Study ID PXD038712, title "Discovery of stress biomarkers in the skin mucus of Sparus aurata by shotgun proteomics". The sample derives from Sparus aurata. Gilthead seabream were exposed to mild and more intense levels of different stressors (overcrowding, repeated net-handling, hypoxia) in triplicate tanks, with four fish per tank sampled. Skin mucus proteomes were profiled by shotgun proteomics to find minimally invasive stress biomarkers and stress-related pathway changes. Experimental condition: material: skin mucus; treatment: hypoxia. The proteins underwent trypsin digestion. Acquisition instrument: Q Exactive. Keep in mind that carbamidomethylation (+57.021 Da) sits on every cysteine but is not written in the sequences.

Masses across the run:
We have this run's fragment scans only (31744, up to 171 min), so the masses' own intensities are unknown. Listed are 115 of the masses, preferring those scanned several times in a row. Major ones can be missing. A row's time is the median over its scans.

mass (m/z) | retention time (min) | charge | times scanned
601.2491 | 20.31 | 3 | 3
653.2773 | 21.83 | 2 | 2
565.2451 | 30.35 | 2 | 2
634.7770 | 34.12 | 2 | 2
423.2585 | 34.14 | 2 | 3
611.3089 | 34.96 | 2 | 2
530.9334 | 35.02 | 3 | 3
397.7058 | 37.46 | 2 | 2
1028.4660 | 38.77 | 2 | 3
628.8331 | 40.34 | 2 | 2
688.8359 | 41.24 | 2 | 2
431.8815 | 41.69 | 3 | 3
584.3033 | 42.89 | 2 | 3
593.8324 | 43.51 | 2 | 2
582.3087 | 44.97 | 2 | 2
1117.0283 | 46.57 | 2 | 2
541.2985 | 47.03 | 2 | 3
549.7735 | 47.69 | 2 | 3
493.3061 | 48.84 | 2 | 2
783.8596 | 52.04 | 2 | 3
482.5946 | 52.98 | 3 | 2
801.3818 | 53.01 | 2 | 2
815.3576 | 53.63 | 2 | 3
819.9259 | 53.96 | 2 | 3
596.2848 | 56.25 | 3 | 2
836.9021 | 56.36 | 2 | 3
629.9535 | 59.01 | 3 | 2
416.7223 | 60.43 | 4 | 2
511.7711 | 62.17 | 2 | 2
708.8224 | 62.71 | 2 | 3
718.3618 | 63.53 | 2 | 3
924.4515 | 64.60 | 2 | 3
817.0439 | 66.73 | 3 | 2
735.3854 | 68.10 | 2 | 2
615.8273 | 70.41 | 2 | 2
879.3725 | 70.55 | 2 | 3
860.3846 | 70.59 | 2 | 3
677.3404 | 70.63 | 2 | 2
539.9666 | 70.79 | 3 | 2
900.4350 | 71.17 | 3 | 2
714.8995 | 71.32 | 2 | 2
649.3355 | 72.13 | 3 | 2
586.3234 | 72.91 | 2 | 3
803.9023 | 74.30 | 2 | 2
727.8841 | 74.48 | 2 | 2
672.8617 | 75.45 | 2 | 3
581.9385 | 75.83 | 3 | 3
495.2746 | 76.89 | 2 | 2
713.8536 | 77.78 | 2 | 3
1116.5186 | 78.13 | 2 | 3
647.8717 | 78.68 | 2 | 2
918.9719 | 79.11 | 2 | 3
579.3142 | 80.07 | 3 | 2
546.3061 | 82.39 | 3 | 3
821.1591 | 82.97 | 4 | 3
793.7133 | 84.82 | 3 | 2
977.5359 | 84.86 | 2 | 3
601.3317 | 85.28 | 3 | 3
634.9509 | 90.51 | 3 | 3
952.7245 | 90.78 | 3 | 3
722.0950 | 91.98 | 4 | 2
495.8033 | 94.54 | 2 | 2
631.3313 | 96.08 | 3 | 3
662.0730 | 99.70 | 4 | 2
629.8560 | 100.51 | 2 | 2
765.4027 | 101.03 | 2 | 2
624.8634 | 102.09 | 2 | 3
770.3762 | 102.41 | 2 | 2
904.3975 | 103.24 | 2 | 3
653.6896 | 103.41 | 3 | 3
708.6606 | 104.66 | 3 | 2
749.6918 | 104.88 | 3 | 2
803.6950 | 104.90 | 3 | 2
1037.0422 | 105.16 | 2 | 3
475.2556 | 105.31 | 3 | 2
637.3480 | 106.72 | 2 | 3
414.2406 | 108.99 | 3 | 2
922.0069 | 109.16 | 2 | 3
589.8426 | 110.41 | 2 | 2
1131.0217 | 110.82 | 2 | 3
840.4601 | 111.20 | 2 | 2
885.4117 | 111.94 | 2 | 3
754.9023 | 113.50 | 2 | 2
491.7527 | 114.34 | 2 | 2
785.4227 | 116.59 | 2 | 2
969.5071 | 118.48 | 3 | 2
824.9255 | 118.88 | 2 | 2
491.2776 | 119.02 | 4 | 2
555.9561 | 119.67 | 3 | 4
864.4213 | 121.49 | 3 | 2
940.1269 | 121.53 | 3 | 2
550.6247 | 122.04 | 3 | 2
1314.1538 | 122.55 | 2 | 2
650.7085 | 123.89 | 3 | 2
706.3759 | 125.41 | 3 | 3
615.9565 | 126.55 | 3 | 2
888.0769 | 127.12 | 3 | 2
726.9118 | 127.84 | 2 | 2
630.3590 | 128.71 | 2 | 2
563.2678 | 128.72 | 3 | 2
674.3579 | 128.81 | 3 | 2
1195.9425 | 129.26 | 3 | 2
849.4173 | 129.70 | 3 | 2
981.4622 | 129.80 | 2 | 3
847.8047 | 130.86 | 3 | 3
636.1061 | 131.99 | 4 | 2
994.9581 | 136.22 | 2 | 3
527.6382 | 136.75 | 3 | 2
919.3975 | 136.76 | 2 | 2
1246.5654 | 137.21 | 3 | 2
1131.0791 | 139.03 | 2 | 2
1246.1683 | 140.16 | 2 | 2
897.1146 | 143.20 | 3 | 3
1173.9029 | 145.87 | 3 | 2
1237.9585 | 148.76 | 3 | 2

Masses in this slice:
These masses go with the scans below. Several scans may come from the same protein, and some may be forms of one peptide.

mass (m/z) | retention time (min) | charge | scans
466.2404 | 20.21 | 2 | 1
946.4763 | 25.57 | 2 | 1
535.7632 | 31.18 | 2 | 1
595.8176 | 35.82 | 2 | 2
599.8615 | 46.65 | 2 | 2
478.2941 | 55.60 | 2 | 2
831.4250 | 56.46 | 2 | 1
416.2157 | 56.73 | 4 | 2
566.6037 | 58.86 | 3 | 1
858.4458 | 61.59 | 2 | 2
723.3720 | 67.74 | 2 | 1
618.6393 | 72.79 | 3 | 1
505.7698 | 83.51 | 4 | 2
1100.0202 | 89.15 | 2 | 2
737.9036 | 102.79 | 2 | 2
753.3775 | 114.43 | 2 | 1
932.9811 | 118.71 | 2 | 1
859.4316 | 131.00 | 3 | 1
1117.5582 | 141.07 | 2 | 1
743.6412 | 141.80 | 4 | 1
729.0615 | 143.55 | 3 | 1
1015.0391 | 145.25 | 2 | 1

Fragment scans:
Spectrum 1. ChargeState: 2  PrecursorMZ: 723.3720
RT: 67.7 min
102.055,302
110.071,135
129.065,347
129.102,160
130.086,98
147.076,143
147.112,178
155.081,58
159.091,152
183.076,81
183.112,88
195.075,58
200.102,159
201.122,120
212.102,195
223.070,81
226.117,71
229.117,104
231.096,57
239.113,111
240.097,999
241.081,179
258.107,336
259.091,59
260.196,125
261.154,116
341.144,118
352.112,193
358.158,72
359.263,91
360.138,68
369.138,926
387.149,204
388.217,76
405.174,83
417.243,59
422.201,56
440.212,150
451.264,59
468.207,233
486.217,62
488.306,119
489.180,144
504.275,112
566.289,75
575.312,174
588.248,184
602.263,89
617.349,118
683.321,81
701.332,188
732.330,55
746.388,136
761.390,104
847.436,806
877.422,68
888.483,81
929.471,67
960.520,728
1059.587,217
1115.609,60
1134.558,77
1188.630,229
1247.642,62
Call: EQEVITEEEVIK [very strong]
Source protein: Periplakin (PPL, A0A671V0I1)
Peak identities:
147.11  y1 +K
260.20  y2 +I
359.26  y3 +V
488.31  y4 +E
617.35  y5 +E
746.39  y6 +E
847.44  y7 +T
960.52  y8 +I
1059.59  y9 +V
1188.63  y10 +E
258.11  b2 +EQ
387.15  b3 +E
486.22  b4 +V
129.10  y1-H2O
130.09  y1-NH3
240.10  b2-H2O
241.08  b2-NH3
369.14  b3-H2O
468.21  b4-H2O
683.32  b6-NH3
102.06  a1
201.12  int EV-CO
229.12  int EV
231.10  int TE
259.09  int EE
358.16  int EEV
360.14  int TEE
489.18  int TEEE

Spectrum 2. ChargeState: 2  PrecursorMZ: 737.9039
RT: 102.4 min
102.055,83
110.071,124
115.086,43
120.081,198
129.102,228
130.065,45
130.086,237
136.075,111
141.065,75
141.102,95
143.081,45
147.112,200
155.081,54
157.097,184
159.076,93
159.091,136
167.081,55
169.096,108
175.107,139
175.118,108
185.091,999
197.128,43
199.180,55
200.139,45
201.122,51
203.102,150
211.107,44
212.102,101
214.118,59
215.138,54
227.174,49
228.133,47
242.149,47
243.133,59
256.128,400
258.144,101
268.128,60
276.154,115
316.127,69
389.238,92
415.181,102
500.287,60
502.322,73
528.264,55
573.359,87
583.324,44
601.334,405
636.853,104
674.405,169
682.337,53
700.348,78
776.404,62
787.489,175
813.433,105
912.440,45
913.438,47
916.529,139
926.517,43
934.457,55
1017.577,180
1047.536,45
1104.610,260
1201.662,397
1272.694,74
Call: TTAPSTELTALIEK [very strong]
Source protein: Periplakin (PPL, A0A671V0I1)
Peak identities:
147.11  y1 +K
276.15  y2 +E
389.24  y3 +I
502.32  y4 +L
573.36  y5 +A
674.41  y6 +T
787.49  y7 +L
916.53  y8 +E
1017.58  y9 +T
1104.61  y10 +S
1201.66  y11 +P
601.33  y11++
1272.69  y12 +A
636.85  y12++
203.10  b2 +TT
129.10  y1-H2O
130.09  y1-NH3
258.14  y2-H2O
500.29  y9-H2O++
185.09  b2-H2O
256.13  b3-H2O
175.11  a2
141.10  int AP-CO
169.10  int AP
197.13  int LT-H2O
199.18  int LI-CO
215.14  int LT
227.17  int LI
243.13  int EL
415.18  int PSTE
528.26  int PSTEL
102.06  E immonium

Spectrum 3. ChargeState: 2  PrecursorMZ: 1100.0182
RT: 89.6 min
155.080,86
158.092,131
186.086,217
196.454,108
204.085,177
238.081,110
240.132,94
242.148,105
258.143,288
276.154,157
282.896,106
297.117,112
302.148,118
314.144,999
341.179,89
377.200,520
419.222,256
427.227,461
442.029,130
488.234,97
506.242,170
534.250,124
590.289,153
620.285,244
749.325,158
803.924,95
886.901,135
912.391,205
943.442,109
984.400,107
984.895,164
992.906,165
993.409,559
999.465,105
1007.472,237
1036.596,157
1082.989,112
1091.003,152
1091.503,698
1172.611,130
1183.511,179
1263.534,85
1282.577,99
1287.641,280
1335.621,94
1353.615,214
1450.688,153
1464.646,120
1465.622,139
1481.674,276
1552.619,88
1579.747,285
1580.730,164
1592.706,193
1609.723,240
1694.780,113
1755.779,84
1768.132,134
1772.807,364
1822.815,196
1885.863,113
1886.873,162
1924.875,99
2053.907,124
Call: NAQLYQQAVRDYENETEK [very strong]
Source protein: Periplakin (PPL, A0A671V0I1)
Peak identities:
276.15  y2 +EK
377.20  y3 +T
506.24  y4 +E
620.29  y5 +N
749.33  y6 +E
912.39  y7 +Y
1183.51  y9 +RD
1282.58  y10 +V
1353.62  y11 +A
1481.67  y12 +Q
1609.72  y13 +Q
1772.81  y14 +Y
886.90  y14++
1885.86  y15 +L
943.44  y15++
1007.47  y16++ +Q
186.09  b2 +NA
314.14  b3 +Q
427.23  b4 +L
590.29  b5 +Y
1172.61  b10
1287.64  b11 +D
1450.69  b12 +Y
1579.75  b13 +E
1822.82  b15 +NE
258.14  y2-H2O
488.23  y4-H2O
1335.62  y11-H2O
1464.65  y12-NH3
1592.71  y13-NH3
1755.78  y14-NH3
297.12  b3-NH3
158.09  a2
1091.00  precursor-H2O++
1091.50  precursor-NH3++
242.15  int QL
1886.87  y15 iso1

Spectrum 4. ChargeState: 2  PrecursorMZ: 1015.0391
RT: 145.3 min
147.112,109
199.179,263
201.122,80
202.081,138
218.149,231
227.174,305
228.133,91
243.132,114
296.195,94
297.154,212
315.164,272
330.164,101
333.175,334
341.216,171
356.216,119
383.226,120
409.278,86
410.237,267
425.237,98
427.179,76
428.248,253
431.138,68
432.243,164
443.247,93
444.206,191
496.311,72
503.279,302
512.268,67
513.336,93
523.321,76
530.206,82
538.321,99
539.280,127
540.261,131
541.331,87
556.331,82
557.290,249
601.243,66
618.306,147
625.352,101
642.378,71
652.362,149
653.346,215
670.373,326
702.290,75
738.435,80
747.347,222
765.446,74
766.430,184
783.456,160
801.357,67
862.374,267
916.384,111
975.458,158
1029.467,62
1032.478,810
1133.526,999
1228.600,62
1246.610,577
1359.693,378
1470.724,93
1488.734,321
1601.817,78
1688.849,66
Call: ILNSLELLTGLDEDAVDAK [very strong]
Source protein: Periplakin (PPL, A0A671V0I1)
Peak identities:
147.11  y1 +K
218.15  y2 +A
333.18  y3 +D
432.24  y4 +V
503.28  y5 +A
618.31  y6 +D
747.35  y7 +E
862.37  y8 +D
975.46  y9 +L
1032.48  y10 +G
1133.53  y11 +T
1246.61  y12 +L
1359.69  y13 +L
1488.73  y14 +E
1601.82  y15 +L
1688.85  y16 +S
227.17  b2 +IL
341.22  b3 +N
428.25  b4 +S
541.33  b5 +L
670.37  b6 +E
783.46  b7 +L
201.12  y2-NH3
315.16  y3-H2O
1228.60  y12-H2O
1470.72  y14-H2O
410.24  b4-H2O
523.32  b5-H2O
652.36  b6-H2O
653.35  b6-NH3
765.45  b7-H2O
766.43  b7-NH3
199.18  a2
513.34  a5
642.38  a6
202.08  int NS
228.13  int LN
243.13  int LE
330.16  int SLE
356.22  int LEL
431.14  int DEDA
443.25  int SLEL
444.21  int NSLE

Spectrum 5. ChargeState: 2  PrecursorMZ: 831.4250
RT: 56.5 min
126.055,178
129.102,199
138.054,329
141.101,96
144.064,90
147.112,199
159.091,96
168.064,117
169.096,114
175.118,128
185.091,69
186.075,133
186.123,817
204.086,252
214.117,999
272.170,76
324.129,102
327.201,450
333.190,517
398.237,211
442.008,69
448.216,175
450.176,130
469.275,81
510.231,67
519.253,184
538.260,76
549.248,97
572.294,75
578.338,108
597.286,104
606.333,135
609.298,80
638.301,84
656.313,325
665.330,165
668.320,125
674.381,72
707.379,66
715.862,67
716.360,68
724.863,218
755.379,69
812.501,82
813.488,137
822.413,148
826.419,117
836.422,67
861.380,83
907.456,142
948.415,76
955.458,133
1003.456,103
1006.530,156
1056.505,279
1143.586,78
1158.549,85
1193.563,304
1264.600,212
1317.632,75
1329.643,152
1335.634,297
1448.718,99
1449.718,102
Call: NVIAAHTEAVHADWK [very strong]
Source protein: Periplakin (PPL, A0A671V0I1)
Peak identities:
147.11  y1 +K
333.19  y2 +W
448.22  y3 +D
519.25  y4 +A
656.31  y5 +H
755.38  y6 +V
826.42  y7 +A
955.46  y8 +E
1056.51  y9 +T
1193.56  y10 +H
597.29  y10++
1264.60  y11 +A
1335.63  y12 +A
668.32  y12++
1448.72  y13 +I
724.86  y13++
214.12  b2 +NV
327.20  b3 +I
398.24  b4 +A
469.28  b5 +A
606.33  b6 +H
707.38  b7 +T
836.42  b8 +E
907.46  b9 +A
1006.53  b10 +V
1143.59  b11 +H
572.29  b11++
1329.64  b13 +AD
665.33  b13++
129.10  y1-H2O
638.30  y5-H2O
1317.63  y12-H2O
715.86  y13-H2O++
186.12  a2
578.34  a6
822.41  precursor-H2O++
324.13  int HAD
159.09  W immonium
716.36  y13-H2O++ iso1
1449.72  y13 iso1

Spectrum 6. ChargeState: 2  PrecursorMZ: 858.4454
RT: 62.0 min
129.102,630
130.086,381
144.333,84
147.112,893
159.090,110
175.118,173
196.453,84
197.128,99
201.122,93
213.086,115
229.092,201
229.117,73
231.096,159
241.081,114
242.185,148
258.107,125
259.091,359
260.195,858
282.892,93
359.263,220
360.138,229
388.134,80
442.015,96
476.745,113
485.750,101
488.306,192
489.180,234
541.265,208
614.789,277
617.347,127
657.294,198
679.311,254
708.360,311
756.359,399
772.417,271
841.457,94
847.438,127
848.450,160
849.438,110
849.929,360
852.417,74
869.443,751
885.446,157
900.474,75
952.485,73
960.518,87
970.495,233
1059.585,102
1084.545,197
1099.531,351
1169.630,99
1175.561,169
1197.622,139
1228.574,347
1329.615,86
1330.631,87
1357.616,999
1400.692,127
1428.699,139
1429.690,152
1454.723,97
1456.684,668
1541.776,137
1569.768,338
Relative to scan 1, this peptide measures about 270.15 Da heavier. Shared peaks include that scan's y1, y2, y3, y4, y5, y7, y8 and y9. Shifted by that mass: that scan's b3 to 657.29 (b5 here), b4 to 756.36 (b6 here).
Call: NREQEVITEEEVIK [very strong]
Source protein: Periplakin (PPL, A0A671V0I1)
Peak identities:
147.11  y1 +K
260.20  y2 +I
359.26  y3 +V
488.31  y4 +E
617.35  y5 +E
847.44  y7 +TE
960.52  y8 +I
1059.59  y9 +V
657.29  b5
756.36  b6 +V
869.44  b7 +I
970.50  b8 +T
485.75  b8++
1099.53  b9 +E
1228.57  b10 +E
614.79  b10++
1357.62  b11 +E
679.31  b11++
1456.68  b12 +V
1569.77  b13 +I
129.10  y1-H2O
130.09  y1-NH3
242.19  y2-H2O
1428.70  y12-NH3
852.42  b7-NH3
952.49  b8-H2O
476.75  b8-H2O++
541.27  b9-H2O++
1329.62  a11
1541.78  a13
849.44  precursor-H2O++
849.93  precursor-NH3++
201.12  int EV-CO
213.09  int TE-H2O
229.12  int EV
231.10  int TE
241.08  int EE-H2O
258.11  int EQ
259.09  int EE
360.14  int TEE
388.13  int EEE
489.18  int TEEE

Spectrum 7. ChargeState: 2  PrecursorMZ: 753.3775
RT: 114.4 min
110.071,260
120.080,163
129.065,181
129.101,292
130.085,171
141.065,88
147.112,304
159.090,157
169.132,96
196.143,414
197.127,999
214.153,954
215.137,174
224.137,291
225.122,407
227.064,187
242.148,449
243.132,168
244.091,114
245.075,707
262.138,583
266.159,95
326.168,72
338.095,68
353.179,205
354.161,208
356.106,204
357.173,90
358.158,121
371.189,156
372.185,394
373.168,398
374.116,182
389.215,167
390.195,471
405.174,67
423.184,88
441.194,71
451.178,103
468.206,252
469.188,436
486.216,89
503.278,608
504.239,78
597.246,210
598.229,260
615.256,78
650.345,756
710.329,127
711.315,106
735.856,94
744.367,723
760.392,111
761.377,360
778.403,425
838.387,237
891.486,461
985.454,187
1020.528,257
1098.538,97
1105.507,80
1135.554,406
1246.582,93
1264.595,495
Call: QLEDELQFLQDK [very strong]
Source protein: Periplakin (PPL, A0A671V0I1)
Peak identities:
147.11  y1 +K
262.14  y2 +D
390.20  y3 +Q
503.28  y4 +L
650.35  y5 +F
778.40  y6 +Q
891.49  y7 +L
1020.53  y8 +E
1135.55  y9 +D
1264.60  y10 +E
242.15  b2 +QL
371.19  b3 +E
486.22  b4 +D
615.26  b5 +E
129.10  y1-H2O
130.09  y1-NH3
372.19  y3-H2O
373.17  y3-NH3
760.39  y6-H2O
761.38  y6-NH3
1246.58  y10-H2O
224.14  b2-H2O
225.12  b2-NH3
353.18  b3-H2O
354.16  b3-NH3
468.21  b4-H2O
469.19  b4-NH3
597.25  b5-H2O
598.23  b5-NH3
710.33  b6-H2O
711.32  b6-NH3
838.39  b7-H2O
985.45  b8-H2O
1098.54  b9-H2O
214.15  a2
744.37  precursor-H2O++
215.14  int LE-CO
227.06  int ED-H2O
243.13  int LE
244.09  int QD
245.08  int ED
356.11  int EDE-H2O
357.17  int LQD
358.16  int LED
374.12  int EDE
389.22  int LQF
504.24  int FLQD
120.08  F immonium

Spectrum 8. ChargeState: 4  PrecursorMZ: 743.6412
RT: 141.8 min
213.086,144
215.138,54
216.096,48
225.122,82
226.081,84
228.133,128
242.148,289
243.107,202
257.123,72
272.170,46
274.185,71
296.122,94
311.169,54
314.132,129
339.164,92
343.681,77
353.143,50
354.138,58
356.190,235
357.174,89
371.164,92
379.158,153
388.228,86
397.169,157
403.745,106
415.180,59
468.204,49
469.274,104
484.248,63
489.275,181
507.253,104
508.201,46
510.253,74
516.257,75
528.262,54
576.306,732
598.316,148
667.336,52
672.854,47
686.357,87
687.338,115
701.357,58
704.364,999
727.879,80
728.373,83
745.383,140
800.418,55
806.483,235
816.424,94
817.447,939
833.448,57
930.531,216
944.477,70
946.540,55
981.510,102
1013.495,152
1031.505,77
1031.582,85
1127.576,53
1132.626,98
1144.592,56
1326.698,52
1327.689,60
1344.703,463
Call: LQNLEFAQSLLNQQPDTTIIQSTNVR [very strong]
Source protein: Periplakin (PPL, A0A671V0I1)
Peak identities:
274.19  y2 +VR
388.23  y3 +N
489.28  y4 +T
576.31  y5 +S
704.36  y6 +Q
817.45  y7 +I
930.53  y8 +I
1031.58  y9 +T
1132.63  y10 +T
1344.70  y12 +PD
672.85  y12++
242.15  b2 +LQ
356.19  b3 +N
469.27  b4 +L
598.32  b5 +E
745.38  b6 +F
816.42  b7 +A
944.48  b8 +Q
1031.51  b9 +S
1144.59  b10 +L
686.36  y6-H2O
687.34  y6-NH3
343.68  y6-H2O++
800.42  y7-NH3
1326.70  y12-H2O
727.88  y13-H2O++
728.37  y13-NH3++
225.12  b2-NH3
339.16  b3-NH3
1013.50  b9-H2O
1127.58  b10-NH3
213.09  int PD
215.14  int TI
216.10  int QS
228.13  int NL
243.11  int QN
257.12  int QQ
296.12  int PDT-H2O
314.13  int PDT
357.17  int NLE
371.16  int NQQ
415.18  int PDTT
484.25  int LNQQ
528.26  int PDTTI

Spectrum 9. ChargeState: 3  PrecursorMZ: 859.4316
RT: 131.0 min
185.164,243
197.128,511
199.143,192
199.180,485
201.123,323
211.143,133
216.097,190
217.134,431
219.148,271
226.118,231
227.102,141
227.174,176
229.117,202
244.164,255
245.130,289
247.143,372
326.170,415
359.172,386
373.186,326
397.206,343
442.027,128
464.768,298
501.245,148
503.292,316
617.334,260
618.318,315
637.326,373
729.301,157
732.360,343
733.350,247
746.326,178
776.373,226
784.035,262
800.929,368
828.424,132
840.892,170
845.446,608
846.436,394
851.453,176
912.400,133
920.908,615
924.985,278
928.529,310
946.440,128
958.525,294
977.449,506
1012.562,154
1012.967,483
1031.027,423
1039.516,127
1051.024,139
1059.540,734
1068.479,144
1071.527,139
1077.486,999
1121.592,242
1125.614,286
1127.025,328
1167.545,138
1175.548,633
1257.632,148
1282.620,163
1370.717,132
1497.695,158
Call: LLPVEALCEYDTEDGQILRGER [strong]
Source protein: Periplakin (PPL, A0A671V0I1)
Peak identities:
928.53  y8
464.77  y8++
637.33  y11++ +TED
776.37  y13++ +YD
840.89  y14++ +E
920.91  y15++ +C
977.45  y16++ +L
1012.97  y17++ +A
1077.49  y18++ +E
1127.03  y19++ +V
1175.55  y20++ +P
784.04  y20+++
227.17  b2 +LL
912.40  y15-NH3++
1068.48  y18-H2O++
199.18  a2
326.17  int PVE
397.21  int PVEA

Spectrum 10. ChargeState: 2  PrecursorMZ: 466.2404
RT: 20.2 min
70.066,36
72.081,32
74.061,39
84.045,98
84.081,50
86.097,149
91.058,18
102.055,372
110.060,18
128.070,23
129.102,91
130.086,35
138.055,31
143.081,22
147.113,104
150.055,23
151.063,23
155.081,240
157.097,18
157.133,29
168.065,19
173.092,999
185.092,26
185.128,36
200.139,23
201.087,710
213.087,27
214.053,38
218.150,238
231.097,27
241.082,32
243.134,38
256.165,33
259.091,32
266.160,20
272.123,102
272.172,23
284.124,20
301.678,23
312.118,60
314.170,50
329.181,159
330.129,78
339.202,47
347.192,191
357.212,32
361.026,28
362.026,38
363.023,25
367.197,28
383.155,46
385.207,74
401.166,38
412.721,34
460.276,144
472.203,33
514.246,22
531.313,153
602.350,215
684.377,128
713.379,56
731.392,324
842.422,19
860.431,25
Call: AEEAAIEAK [very strong]
Source protein: Periplakin (PPL, A0A671V0I1)
Peak identities:
147.11  y1 +K
218.15  y2 +A
347.19  y3 +E
460.28  y4 +I
531.31  y5 +A
266.16  y5++
602.35  y6 +A
301.68  y6++
731.39  y7 +E
860.43  y8 +E
201.09  b2 +AE
330.13  b3 +E
401.17  b4 +A
472.20  b5 +A
129.10  y1-H2O
130.09  y1-NH3
200.14  y2-H2O
329.18  y3-H2O
713.38  y7-H2O
842.42  y8-H2O
312.12  b3-H2O
383.16  b4-H2O
173.09  a2
143.08  int AA
157.13  int AI-CO
185.13  int AI
231.10  int EE-CO
241.08  int EE-H2O
243.13  int IE
256.17  int AAI
259.09  int EE
272.12  int EAA
314.17  int AIE
385.21  int EAAI
84.05  E-H2O immonium
84.08  K-NH3 immonium
86.10  L/I immonium
102.06  E immonium

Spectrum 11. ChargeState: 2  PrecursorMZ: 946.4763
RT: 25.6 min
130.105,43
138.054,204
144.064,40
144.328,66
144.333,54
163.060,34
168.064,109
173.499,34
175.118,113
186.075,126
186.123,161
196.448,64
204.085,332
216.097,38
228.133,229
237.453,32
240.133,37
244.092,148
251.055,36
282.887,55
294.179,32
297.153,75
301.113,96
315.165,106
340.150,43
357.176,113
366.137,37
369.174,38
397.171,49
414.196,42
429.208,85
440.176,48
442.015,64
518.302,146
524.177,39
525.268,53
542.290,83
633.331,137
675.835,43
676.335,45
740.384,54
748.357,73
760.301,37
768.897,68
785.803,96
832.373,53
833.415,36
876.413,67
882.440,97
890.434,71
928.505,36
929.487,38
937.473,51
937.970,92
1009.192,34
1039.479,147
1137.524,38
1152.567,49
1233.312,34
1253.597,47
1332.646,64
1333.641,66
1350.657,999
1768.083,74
Call: INEGKPTLYQDDTNKR [very strong]
Source protein: Periplakin (PPL, A0A671V0I1)
Peak identities:
175.12  y1 +R
518.30  y4 +TNK
633.33  y5 +D
748.36  y6 +D
876.41  y7 +Q
1039.48  y8 +Y
1152.57  y9 +L
1253.60  y10 +T
1350.66  y11 +P
675.84  y11++
228.13  b2 +IN
357.18  b3 +E
414.20  b4 +G
542.29  b5 +K
740.38  b7 +PT
1332.65  y11-H2O
1333.64  y11-NH3
340.15  b3-NH3
397.17  b4-NH3
525.27  b5-NH3
937.47  precursor-H2O++
937.97  precursor-NH3++
186.12  int GK
216.10  int TN
244.09  int NE
297.15  int EGK-H2O
301.11  int NEG
315.17  int EGK
429.21  int NEGK
676.34  y11++ iso1

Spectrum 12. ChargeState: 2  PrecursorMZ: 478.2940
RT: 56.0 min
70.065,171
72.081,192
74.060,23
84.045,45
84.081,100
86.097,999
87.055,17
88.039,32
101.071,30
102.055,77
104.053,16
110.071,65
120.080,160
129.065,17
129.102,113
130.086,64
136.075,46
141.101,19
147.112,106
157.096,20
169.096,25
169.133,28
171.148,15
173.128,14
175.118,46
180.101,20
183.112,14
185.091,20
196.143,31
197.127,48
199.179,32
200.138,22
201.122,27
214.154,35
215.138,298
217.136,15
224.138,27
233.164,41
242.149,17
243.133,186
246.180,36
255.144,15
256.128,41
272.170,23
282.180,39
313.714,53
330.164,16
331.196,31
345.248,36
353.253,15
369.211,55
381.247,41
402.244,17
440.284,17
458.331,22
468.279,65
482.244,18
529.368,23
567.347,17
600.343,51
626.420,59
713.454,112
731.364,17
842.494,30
Call: LESPALVVK [very strong]
Source protein: Periplakin (PPL, A0A671V0I1)
Peak identities:
147.11  y1 +K
246.18  y2 +V
345.25  y3 +V
458.33  y4 +L
529.37  y5 +A
626.42  y6 +P
313.71  y6++
713.45  y7 +S
842.49  y8 +E
243.13  b2 +LE
330.16  b3 +S
129.10  y1-H2O
130.09  y1-NH3
215.14  a2
141.10  int PA-CO
157.10  int SP-CO
169.10  int PA
185.09  int SP
256.13  int SPA
282.18  int PAL
369.21  int SPAL
381.25  int PALV
70.07  P immonium
72.08  V immonium
84.05  E-H2O immonium
84.08  K-NH3 immonium
86.10  L/I immonium
102.06  E immonium

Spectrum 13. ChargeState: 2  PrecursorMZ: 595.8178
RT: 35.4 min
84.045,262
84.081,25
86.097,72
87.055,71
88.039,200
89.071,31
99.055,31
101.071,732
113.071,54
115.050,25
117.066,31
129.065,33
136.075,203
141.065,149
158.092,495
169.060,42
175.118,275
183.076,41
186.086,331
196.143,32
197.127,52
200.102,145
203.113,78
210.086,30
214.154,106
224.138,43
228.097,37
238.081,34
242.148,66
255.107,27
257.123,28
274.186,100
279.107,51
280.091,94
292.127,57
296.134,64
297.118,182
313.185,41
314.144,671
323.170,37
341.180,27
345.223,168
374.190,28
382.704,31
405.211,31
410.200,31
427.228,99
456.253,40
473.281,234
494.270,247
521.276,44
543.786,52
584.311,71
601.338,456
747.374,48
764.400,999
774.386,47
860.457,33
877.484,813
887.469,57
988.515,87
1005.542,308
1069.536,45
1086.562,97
Against scan 3, this peptide measures about 1008.40 Da lighter. Shared peaks include that scan's b2, b3 and b4. Shifted by that mass, divided by the ion's charge: scan 3's y11 to 345.22 (y3 here), y12 to 473.28 (y4 here), y14 to 764.40 (y6 here), y14++ to 382.70 (y6++ here).
Call: NAQLYQQAVR [very strong]
Source protein: Periplakin (PPL, A0A671V0I1)
Peak identities:
175.12  y1 +R
274.19  y2 +V
345.22  y3 +A
473.28  y4 +Q
601.34  y5 +Q
764.40  y6 +Y
382.70  y6++
877.48  y7 +L
1005.54  y8 +Q
186.09  b2 +NA
314.14  b3 +Q
427.23  b4 +L
456.25  y4-NH3
584.31  y5-NH3
747.37  y6-NH3
374.19  y6-NH3++
860.46  y7-NH3
988.52  y8-NH3
169.06  b2-NH3
296.13  b3-H2O
297.12  b3-NH3
410.20  b4-NH3
87.06  a1
158.09  a2
200.10  int AQ
214.15  int QL-CO
242.15  int QL
257.12  int QQ
292.13  int YQ
313.19  int AQL
405.21  int QLY
84.05  Q-NH3 immonium
86.10  L/I immonium
101.07  Q immonium
136.08  Y immonium

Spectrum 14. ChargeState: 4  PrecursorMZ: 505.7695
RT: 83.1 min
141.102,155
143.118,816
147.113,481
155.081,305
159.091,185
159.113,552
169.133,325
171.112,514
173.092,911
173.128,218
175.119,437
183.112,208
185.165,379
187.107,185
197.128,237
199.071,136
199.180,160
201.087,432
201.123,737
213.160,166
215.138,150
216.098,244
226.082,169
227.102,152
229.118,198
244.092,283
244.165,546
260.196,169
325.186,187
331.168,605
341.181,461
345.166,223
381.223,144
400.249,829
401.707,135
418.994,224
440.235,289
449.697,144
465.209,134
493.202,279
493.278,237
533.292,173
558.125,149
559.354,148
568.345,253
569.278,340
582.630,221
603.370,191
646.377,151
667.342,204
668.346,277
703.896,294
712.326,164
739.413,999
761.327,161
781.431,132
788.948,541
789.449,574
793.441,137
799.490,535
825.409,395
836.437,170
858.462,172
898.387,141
Call: AENEVANLRLELVEHQR [very strong]
Source protein: Periplakin (PPL, A0A671V0I1)
Peak identities:
175.12  y1 +R
440.24  y3 +HQ
569.28  y4 +E
668.35  y5 +V
781.43  y6 +L
703.90  y11++
739.41  y12++ +A
493.28  y12+++
788.95  y13++ +V
201.09  b2 +AE
173.09  a2
789.45  y13++ iso1

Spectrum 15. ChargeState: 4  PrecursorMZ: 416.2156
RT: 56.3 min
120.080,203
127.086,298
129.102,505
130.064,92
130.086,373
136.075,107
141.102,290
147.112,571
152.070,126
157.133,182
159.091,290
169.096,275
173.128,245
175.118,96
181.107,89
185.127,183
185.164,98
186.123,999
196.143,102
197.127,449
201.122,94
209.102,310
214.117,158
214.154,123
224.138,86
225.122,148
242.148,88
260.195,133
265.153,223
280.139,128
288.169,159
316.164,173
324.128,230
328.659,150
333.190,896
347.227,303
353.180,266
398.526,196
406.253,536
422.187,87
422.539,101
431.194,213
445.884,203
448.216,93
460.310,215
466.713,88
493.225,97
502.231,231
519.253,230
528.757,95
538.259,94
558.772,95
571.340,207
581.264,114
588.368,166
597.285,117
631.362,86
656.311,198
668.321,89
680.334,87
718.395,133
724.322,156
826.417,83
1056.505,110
The same neutral mass as scan 5, in a different charge state and at about the same time. The peaks in common include that scan's y2, y3, y4, y5, y7, y9, y10++ and y12++.
Call: NVIAAHTEAVHADWK [very strong]
Source protein: Periplakin (PPL, A0A671V0I1)
Peak identities:
147.11  y1 +K
333.19  y2 +W
448.22  y3 +D
519.25  y4 +A
656.31  y5 +H
328.66  y5++
826.42  y7 +AV
1056.51  y9 +TE
528.76  y9++
597.29  y10++ +H
398.53  y10+++
668.32  y12++ +AA
445.88  y12+++
214.12  b2 +NV
129.10  y1-H2O
130.09  y1-NH3
316.16  y2-NH3
431.19  y3-NH3
502.23  y4-NH3
186.12  a2
157.13  int IA-CO
181.11  int AH-CO
185.13  int IA
209.10  int AH
280.14  int AAH
324.13  int HAD
159.09  W immonium

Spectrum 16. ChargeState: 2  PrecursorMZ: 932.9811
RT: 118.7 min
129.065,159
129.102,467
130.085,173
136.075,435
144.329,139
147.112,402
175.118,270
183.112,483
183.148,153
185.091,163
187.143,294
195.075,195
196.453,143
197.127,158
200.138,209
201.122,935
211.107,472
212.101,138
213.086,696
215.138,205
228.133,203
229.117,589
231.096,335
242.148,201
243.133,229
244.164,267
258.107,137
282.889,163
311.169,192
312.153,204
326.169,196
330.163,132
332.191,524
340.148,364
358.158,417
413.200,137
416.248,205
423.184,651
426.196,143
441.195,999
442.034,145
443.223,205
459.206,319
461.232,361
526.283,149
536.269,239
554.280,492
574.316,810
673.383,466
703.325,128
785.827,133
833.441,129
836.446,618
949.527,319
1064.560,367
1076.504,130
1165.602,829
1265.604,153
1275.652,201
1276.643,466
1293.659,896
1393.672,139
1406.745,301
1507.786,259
Call: EVETIQTDIYVLEGQK [very strong]
Source protein: Periplakin (PPL, A0A671V0I1)
Peak identities:
147.11  y1 +K
332.19  y3 +GQ
461.23  y4 +E
574.32  y5 +L
673.38  y6 +V
836.45  y7 +Y
949.53  y8 +I
1064.56  y9 +D
1165.60  y10 +T
1293.66  y11 +Q
1406.75  y12 +I
1507.79  y13 +T
229.12  b2 +EV
358.16  b3 +E
459.21  b4 +T
129.10  y1-H2O
130.09  y1-NH3
443.22  y4-H2O
1275.65  y11-H2O
1276.64  y11-NH3
211.11  b2-H2O
340.15  b3-H2O
441.20  b4-H2O
554.28  b5-H2O
201.12  a2
330.16  a3
187.14  int TI-CO
197.13  int TI-H2O
213.09  int ET-H2O
215.14  int TI
231.10  int ET
242.15  int IQ
243.13  int LE
136.08  Y immonium

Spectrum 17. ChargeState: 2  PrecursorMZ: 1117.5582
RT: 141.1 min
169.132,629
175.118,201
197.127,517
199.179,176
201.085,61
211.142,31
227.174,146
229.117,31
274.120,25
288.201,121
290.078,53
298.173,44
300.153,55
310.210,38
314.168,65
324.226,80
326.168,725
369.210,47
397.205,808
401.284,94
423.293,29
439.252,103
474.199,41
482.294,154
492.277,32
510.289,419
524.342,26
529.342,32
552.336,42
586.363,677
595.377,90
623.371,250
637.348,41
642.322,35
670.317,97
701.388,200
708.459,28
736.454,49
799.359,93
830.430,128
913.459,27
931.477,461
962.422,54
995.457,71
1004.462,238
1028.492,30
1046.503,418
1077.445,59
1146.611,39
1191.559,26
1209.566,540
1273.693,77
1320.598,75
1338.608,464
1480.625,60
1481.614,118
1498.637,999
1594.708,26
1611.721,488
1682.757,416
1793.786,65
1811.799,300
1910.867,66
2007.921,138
Relative to scan 9, the neutral mass is about 342.17 Da lighter. The peaks in common include scan 9's b2. Moved by the same mass, divided by the ion's charge: that scan's y8 to 586.36 (y5 here), y20++ to 1004.46 (y17++ here).
Call: LLPVEALCEYDTEDGQILR [very strong]
Source protein: Periplakin (PPL, A0A671V0I1)
Peak identities:
175.12  y1 +R
288.20  y2 +L
401.28  y3 +I
529.34  y4 +Q
586.36  y5 +G
701.39  y6 +D
830.43  y7 +E
931.48  y8 +T
1046.50  y9 +D
1209.57  y10 +Y
1338.61  y11 +E
1498.64  y12 +C
1611.72  y13 +L
1682.76  y14 +A
1811.80  y15 +E
1910.87  y16 +V
2007.92  y17 +P
1004.46  y17++
227.17  b2 +LL
324.23  b3 +P
423.29  b4 +V
552.34  b5 +E
623.37  b6 +A
736.45  b7 +L
913.46  y8-H2O
1028.49  y9-H2O
1191.56  y10-H2O
1320.60  y11-H2O
1480.63  y12-H2O
1481.61  y12-NH3
1793.79  y15-H2O
995.46  y17-H2O++
199.18  a2
524.34  a5
595.38  a6
708.46  a7
169.13  int PV-CO
197.13  int PV
201.09  int EA
211.14  int LP
229.12  int VE
274.12  int LC
290.08  int CE
300.15  int VEA
310.21  int LPV
314.17  int EAL
326.17  int PVE
397.21  int PVEA
439.25  int LPVE
474.20  int EALC
510.29  int PVEAL
670.32  int PVEALC

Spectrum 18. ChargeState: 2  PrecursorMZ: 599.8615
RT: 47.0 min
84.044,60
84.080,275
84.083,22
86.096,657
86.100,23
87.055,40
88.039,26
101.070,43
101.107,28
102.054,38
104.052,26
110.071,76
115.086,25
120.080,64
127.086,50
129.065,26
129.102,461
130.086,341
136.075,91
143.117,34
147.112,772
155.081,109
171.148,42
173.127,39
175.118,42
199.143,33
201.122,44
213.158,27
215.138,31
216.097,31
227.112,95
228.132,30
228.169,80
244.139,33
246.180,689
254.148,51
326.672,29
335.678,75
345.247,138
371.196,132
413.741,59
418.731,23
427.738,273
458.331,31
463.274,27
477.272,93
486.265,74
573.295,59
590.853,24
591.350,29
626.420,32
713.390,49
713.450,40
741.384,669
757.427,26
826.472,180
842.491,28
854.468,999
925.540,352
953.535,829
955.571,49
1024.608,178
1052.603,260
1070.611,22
Against scan 12, the neutral mass is about 243.13 Da heavier. Shared peaks include that scan's y1, y2, y3, y4, y6, y7 and y8. Shifted by that mass: scan 12's b2 to 486.27 (b4 here), b3 to 573.30 (b5 here).
Call: SRLESPALVVK [very strong]
Source protein: Periplakin (PPL, A0A671V0I1)
Peak identities:
147.11  y1 +K
246.18  y2 +V
345.25  y3 +V
458.33  y4 +L
626.42  y6 +PA
713.45  y7 +S
842.49  y8 +E
955.57  y9 +L
244.14  b2 +SR
486.27  b4 +LE
573.30  b5 +S
335.68  b6++ +P
741.38  b7 +A
371.20  b7++
854.47  b8 +L
427.74  b8++
953.54  b9 +V
477.27  b9++
1052.60  b10 +V
129.10  y1-H2O
130.09  y1-NH3
228.17  y2-H2O
227.11  b2-NH3
326.67  b6-H2O++
418.73  b8-H2O++
713.39  a7
826.47  a8
925.54  a9
1024.61  a10
590.85  precursor-H2O++
591.35  precursor-NH3++
171.15  int VV-CO
199.14  int VV
213.16  int LV
84.04  E-H2O immonium
84.08  K-NH3 immonium
86.10  L/I immonium
101.11  K immonium
102.05  E immonium

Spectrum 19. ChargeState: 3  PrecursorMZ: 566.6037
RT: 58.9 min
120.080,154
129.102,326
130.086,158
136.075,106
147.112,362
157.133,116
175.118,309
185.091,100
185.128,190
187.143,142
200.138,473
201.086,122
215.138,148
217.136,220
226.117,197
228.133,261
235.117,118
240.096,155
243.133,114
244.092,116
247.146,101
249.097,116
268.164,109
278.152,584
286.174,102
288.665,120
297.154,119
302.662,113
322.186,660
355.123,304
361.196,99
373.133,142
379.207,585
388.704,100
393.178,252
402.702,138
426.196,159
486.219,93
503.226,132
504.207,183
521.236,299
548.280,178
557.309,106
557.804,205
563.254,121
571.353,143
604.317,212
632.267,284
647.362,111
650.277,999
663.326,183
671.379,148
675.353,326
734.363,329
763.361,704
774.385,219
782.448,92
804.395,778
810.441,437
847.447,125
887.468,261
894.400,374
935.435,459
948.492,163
Call: LQHPQAEMIEQDMK [very strong]
Source protein: Periplakin (PPL, A0A671V0I1)
Peak identities:
147.11  y1 +K
278.15  y2 +M
393.18  y3 +D
521.24  y4 +Q
650.28  y5 +E
763.36  y6 +I
894.40  y7 +M
486.22  y12+++
379.21  b3 +LQH
604.32  b5 +PQ
302.66  b5++
675.35  b6 +A
804.40  b7 +E
402.70  b7++
935.44  b8 +M
129.10  y1-H2O
130.09  y1-NH3
503.23  y4-H2O
504.21  y4-NH3
632.27  y5-H2O
361.20  b3-H2O
647.36  a6
201.09  int AE
215.14  int IE-CO
226.12  int PQ
235.12  int HP
243.13  int IE
244.09  int QD
297.15  int PQA
355.12  int EQD-H2O
373.13  int EQD
426.20  int PQAE

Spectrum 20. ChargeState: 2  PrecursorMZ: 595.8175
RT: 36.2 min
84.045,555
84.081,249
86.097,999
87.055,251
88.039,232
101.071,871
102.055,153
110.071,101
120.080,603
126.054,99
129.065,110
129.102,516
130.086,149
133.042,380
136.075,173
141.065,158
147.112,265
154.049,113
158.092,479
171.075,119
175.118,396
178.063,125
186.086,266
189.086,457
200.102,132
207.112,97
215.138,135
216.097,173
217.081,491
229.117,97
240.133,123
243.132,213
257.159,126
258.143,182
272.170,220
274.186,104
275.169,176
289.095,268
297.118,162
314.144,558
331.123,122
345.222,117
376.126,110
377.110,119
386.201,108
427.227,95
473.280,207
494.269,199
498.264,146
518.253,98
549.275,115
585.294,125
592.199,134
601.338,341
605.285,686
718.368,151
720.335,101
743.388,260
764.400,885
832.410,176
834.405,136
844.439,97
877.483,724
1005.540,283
The same precursor as scan 13. The peaks in common include scan 13's y1, y2, y3, y4, y5, y6, y7 and y8.
Call: NAQLYQQAVR [very strong]
Source protein: Periplakin (PPL, A0A671V0I1)
Peak identities:
175.12  y1 +R
274.19  y2 +V
345.22  y3 +A
473.28  y4 +Q
601.34  y5 +Q
764.40  y6 +Y
877.48  y7 +L
1005.54  y8 +Q
186.09  b2 +NA
314.14  b3 +Q
427.23  b4 +L
257.16  y2-NH3
297.12  b3-NH3
87.06  a1
158.09  a2
84.05  Q-NH3 immonium
86.10  L/I immonium
101.07  Q immonium
136.08  Y immonium

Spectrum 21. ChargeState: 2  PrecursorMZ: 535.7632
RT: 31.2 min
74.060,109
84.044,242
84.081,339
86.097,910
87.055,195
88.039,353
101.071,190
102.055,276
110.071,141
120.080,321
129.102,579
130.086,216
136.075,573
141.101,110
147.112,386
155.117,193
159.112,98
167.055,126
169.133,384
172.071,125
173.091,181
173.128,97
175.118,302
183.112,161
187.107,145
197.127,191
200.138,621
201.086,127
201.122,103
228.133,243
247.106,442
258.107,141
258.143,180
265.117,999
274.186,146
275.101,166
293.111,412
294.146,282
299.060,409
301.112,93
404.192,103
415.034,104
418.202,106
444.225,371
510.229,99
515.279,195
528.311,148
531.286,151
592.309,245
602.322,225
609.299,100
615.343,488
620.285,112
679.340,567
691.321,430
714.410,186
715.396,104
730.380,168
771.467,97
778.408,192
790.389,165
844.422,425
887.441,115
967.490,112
Call: EYVSGLQM[+15.9949]K [very strong]
Source protein: Periplakin (PPL, A0A671V0I1)
Peak identities:
147.11  y1 +K
294.15  y2 +M[+15.9949]
592.31  y5 +GLQ
679.34  y6 +S
778.41  y7 +V
293.11  b2 +EY
129.10  y1-H2O
130.09  y1-NH3
404.19  y3-H2O
528.31  y5-CH4SO
615.34  y6-CH4SO
714.41  y7-CH4SO
275.10  b2-H2O
102.06  a1
265.12  a2
258.14  int SGL
84.04  E-H2O immonium
84.08  K-NH3 immonium
86.10  L/I immonium
101.07  Q immonium
136.08  Y immonium

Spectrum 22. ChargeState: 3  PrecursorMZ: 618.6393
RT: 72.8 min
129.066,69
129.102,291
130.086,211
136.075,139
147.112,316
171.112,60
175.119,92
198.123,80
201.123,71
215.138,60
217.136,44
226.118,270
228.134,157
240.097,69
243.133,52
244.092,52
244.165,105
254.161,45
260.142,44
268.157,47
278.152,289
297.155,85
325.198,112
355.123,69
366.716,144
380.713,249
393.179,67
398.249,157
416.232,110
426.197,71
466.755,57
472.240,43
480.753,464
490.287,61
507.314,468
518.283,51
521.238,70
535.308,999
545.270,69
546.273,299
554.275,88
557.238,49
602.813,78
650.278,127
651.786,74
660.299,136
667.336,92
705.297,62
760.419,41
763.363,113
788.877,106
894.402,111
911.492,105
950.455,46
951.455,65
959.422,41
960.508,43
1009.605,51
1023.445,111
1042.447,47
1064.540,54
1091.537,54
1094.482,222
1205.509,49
Compared with scan 19, the neutral mass is about 156.11 Da heavier. Shared peaks include that scan's y1, y2, y3, y4, y5, y6 and y7. Moved by the same mass, divided by the ion's charge: scan 19's b3 to 535.31 (b4 here), b5 to 760.42 (b6 here), b5++ to 380.71 (b6++ here), b7++ to 480.75 (b8++ here), b8 to 1091.54 (b9 here).
Call: RLQHPQAEMIEQDMK [very strong]
Source protein: Periplakin (PPL, A0A671V0I1)
Peak identities:
147.11  y1 +K
278.15  y2 +M
393.18  y3 +D
521.24  y4 +Q
650.28  y5 +E
763.36  y6 +I
894.40  y7 +M
1023.45  y8 +E
1094.48  y9 +A
660.30  y11++ +PQ
398.25  b3 +RLQ
535.31  b4 +H
268.16  b4++
760.42  b6 +PQ
380.71  b6++
416.23  b7++ +A
480.75  b8++ +E
1091.54  b9 +M
546.27  b9++
602.81  b10++ +I
667.34  b11++ +E
788.88  b13++ +QD
129.10  y1-H2O
130.09  y1-NH3
260.14  y2-H2O
1205.51  y10-NH3
651.79  y11-NH3++
518.28  b4-NH3
472.24  b8-NH3++
507.31  a4
198.12  int PQ-CO
215.14  int IE-CO
226.12  int PQ
243.13  int IE
244.09  int QD
297.16  int PQA
426.20  int PQAE
557.24  int PQAEM

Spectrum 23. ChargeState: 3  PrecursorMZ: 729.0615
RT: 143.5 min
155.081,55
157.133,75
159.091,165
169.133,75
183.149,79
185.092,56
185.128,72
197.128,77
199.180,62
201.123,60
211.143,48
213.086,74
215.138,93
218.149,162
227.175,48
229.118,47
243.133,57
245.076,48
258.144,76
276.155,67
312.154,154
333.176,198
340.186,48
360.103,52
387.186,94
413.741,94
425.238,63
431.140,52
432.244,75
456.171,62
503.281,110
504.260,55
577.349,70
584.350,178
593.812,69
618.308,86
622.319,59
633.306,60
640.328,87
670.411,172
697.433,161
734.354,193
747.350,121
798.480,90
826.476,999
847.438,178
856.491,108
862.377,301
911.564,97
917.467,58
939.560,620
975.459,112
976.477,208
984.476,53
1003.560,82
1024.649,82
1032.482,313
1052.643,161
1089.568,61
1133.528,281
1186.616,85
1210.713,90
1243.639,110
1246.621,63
Compared with scan 4, the neutral mass is about 156.10 Da heavier. Shared peaks include that scan's y5, y6, y7, y8, y9, y10, y11 and y12. Moved by the same mass: scan 4's b4 to 584.35 (b5 here), b5 to 697.43 (b6 here), b6 to 826.48 (b7 here), b7 to 939.56 (b8 here).
Call: RILNSLELLTGLDEDAVDAK [very strong]
Source protein: Periplakin (PPL, A0A671V0I1)
Peak identities:
218.15  y2 +AK
333.18  y3 +D
432.24  y4 +V
503.28  y5 +A
618.31  y6 +D
747.35  y7 +E
862.38  y8 +D
975.46  y9 +L
1032.48  y10 +G
1133.53  y11 +T
1246.62  y12 +L
584.35  b5
697.43  b6 +L
826.48  b7 +E
413.74  b7++
939.56  b8 +L
1052.64  b9 +L
577.35  b10++ +T
1210.71  b11 +G
201.12  y2-NH3
798.48  a7
911.56  a8
1024.65  a9
197.13  int LT-H2O
199.18  int IL-CO
215.14  int LT
227.18  int IL
229.12  int LD
243.13  int LE
245.08  int DE
360.10  int DED
387.19  int TGLD
431.14  int DEDA

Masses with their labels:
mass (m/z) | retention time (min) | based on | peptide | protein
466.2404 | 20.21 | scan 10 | AEEAAIEAK | PPL
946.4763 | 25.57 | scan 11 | INEGKPTLYQDDTNKR | PPL
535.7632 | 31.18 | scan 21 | EYVSGLQM[+15.9949]K | PPL
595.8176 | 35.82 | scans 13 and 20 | NAQLYQQAVR | PPL
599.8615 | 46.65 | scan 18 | SRLESPALVVK | PPL
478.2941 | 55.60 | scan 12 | LESPALVVK | PPL
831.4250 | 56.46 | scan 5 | NVIAAHTEAVHADWK | PPL
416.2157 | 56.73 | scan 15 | NVIAAHTEAVHADWK | PPL
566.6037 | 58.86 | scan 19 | LQHPQAEMIEQDMK | PPL
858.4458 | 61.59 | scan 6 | NREQEVITEEEVIK | PPL
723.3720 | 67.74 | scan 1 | EQEVITEEEVIK | PPL
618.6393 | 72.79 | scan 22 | RLQHPQAEMIEQDMK | PPL
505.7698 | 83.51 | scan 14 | AENEVANLRLELVEHQR | PPL
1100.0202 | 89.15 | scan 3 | NAQLYQQAVRDYENETEK | PPL
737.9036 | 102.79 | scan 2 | TTAPSTELTALIEK | PPL
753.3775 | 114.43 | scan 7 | QLEDELQFLQDK | PPL
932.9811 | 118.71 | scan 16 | EVETIQTDIYVLEGQK | PPL
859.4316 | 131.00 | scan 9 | LLPVEALCEYDTEDGQILRGER | PPL
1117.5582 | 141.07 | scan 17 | LLPVEALCEYDTEDGQILR | PPL
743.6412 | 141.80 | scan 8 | LQNLEFAQSLLNQQPDTTIIQSTNVR | PPL
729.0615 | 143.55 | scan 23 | RILNSLELLTGLDEDAVDAK | PPL
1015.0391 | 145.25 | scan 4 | ILNSLELLTGLDEDAVDAK | PPL

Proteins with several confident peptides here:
- Scans 1, 2, 3, 4, 5, 6, 7, 8, 9, 10, 11, 12, 13, 14, 15, 16, 17, 18, 19, 20, 21, 22 and 23: 21 peptides of Periplakin (PPL, A0A671V0I1). These scans cover residues 16-29, 55-104, 185-193, 285-299, 397-418, 790-807, 826-845, 857-882, 913-928, 1047-1060, 1087-1098 and 1185-1201 of its 1758 residues.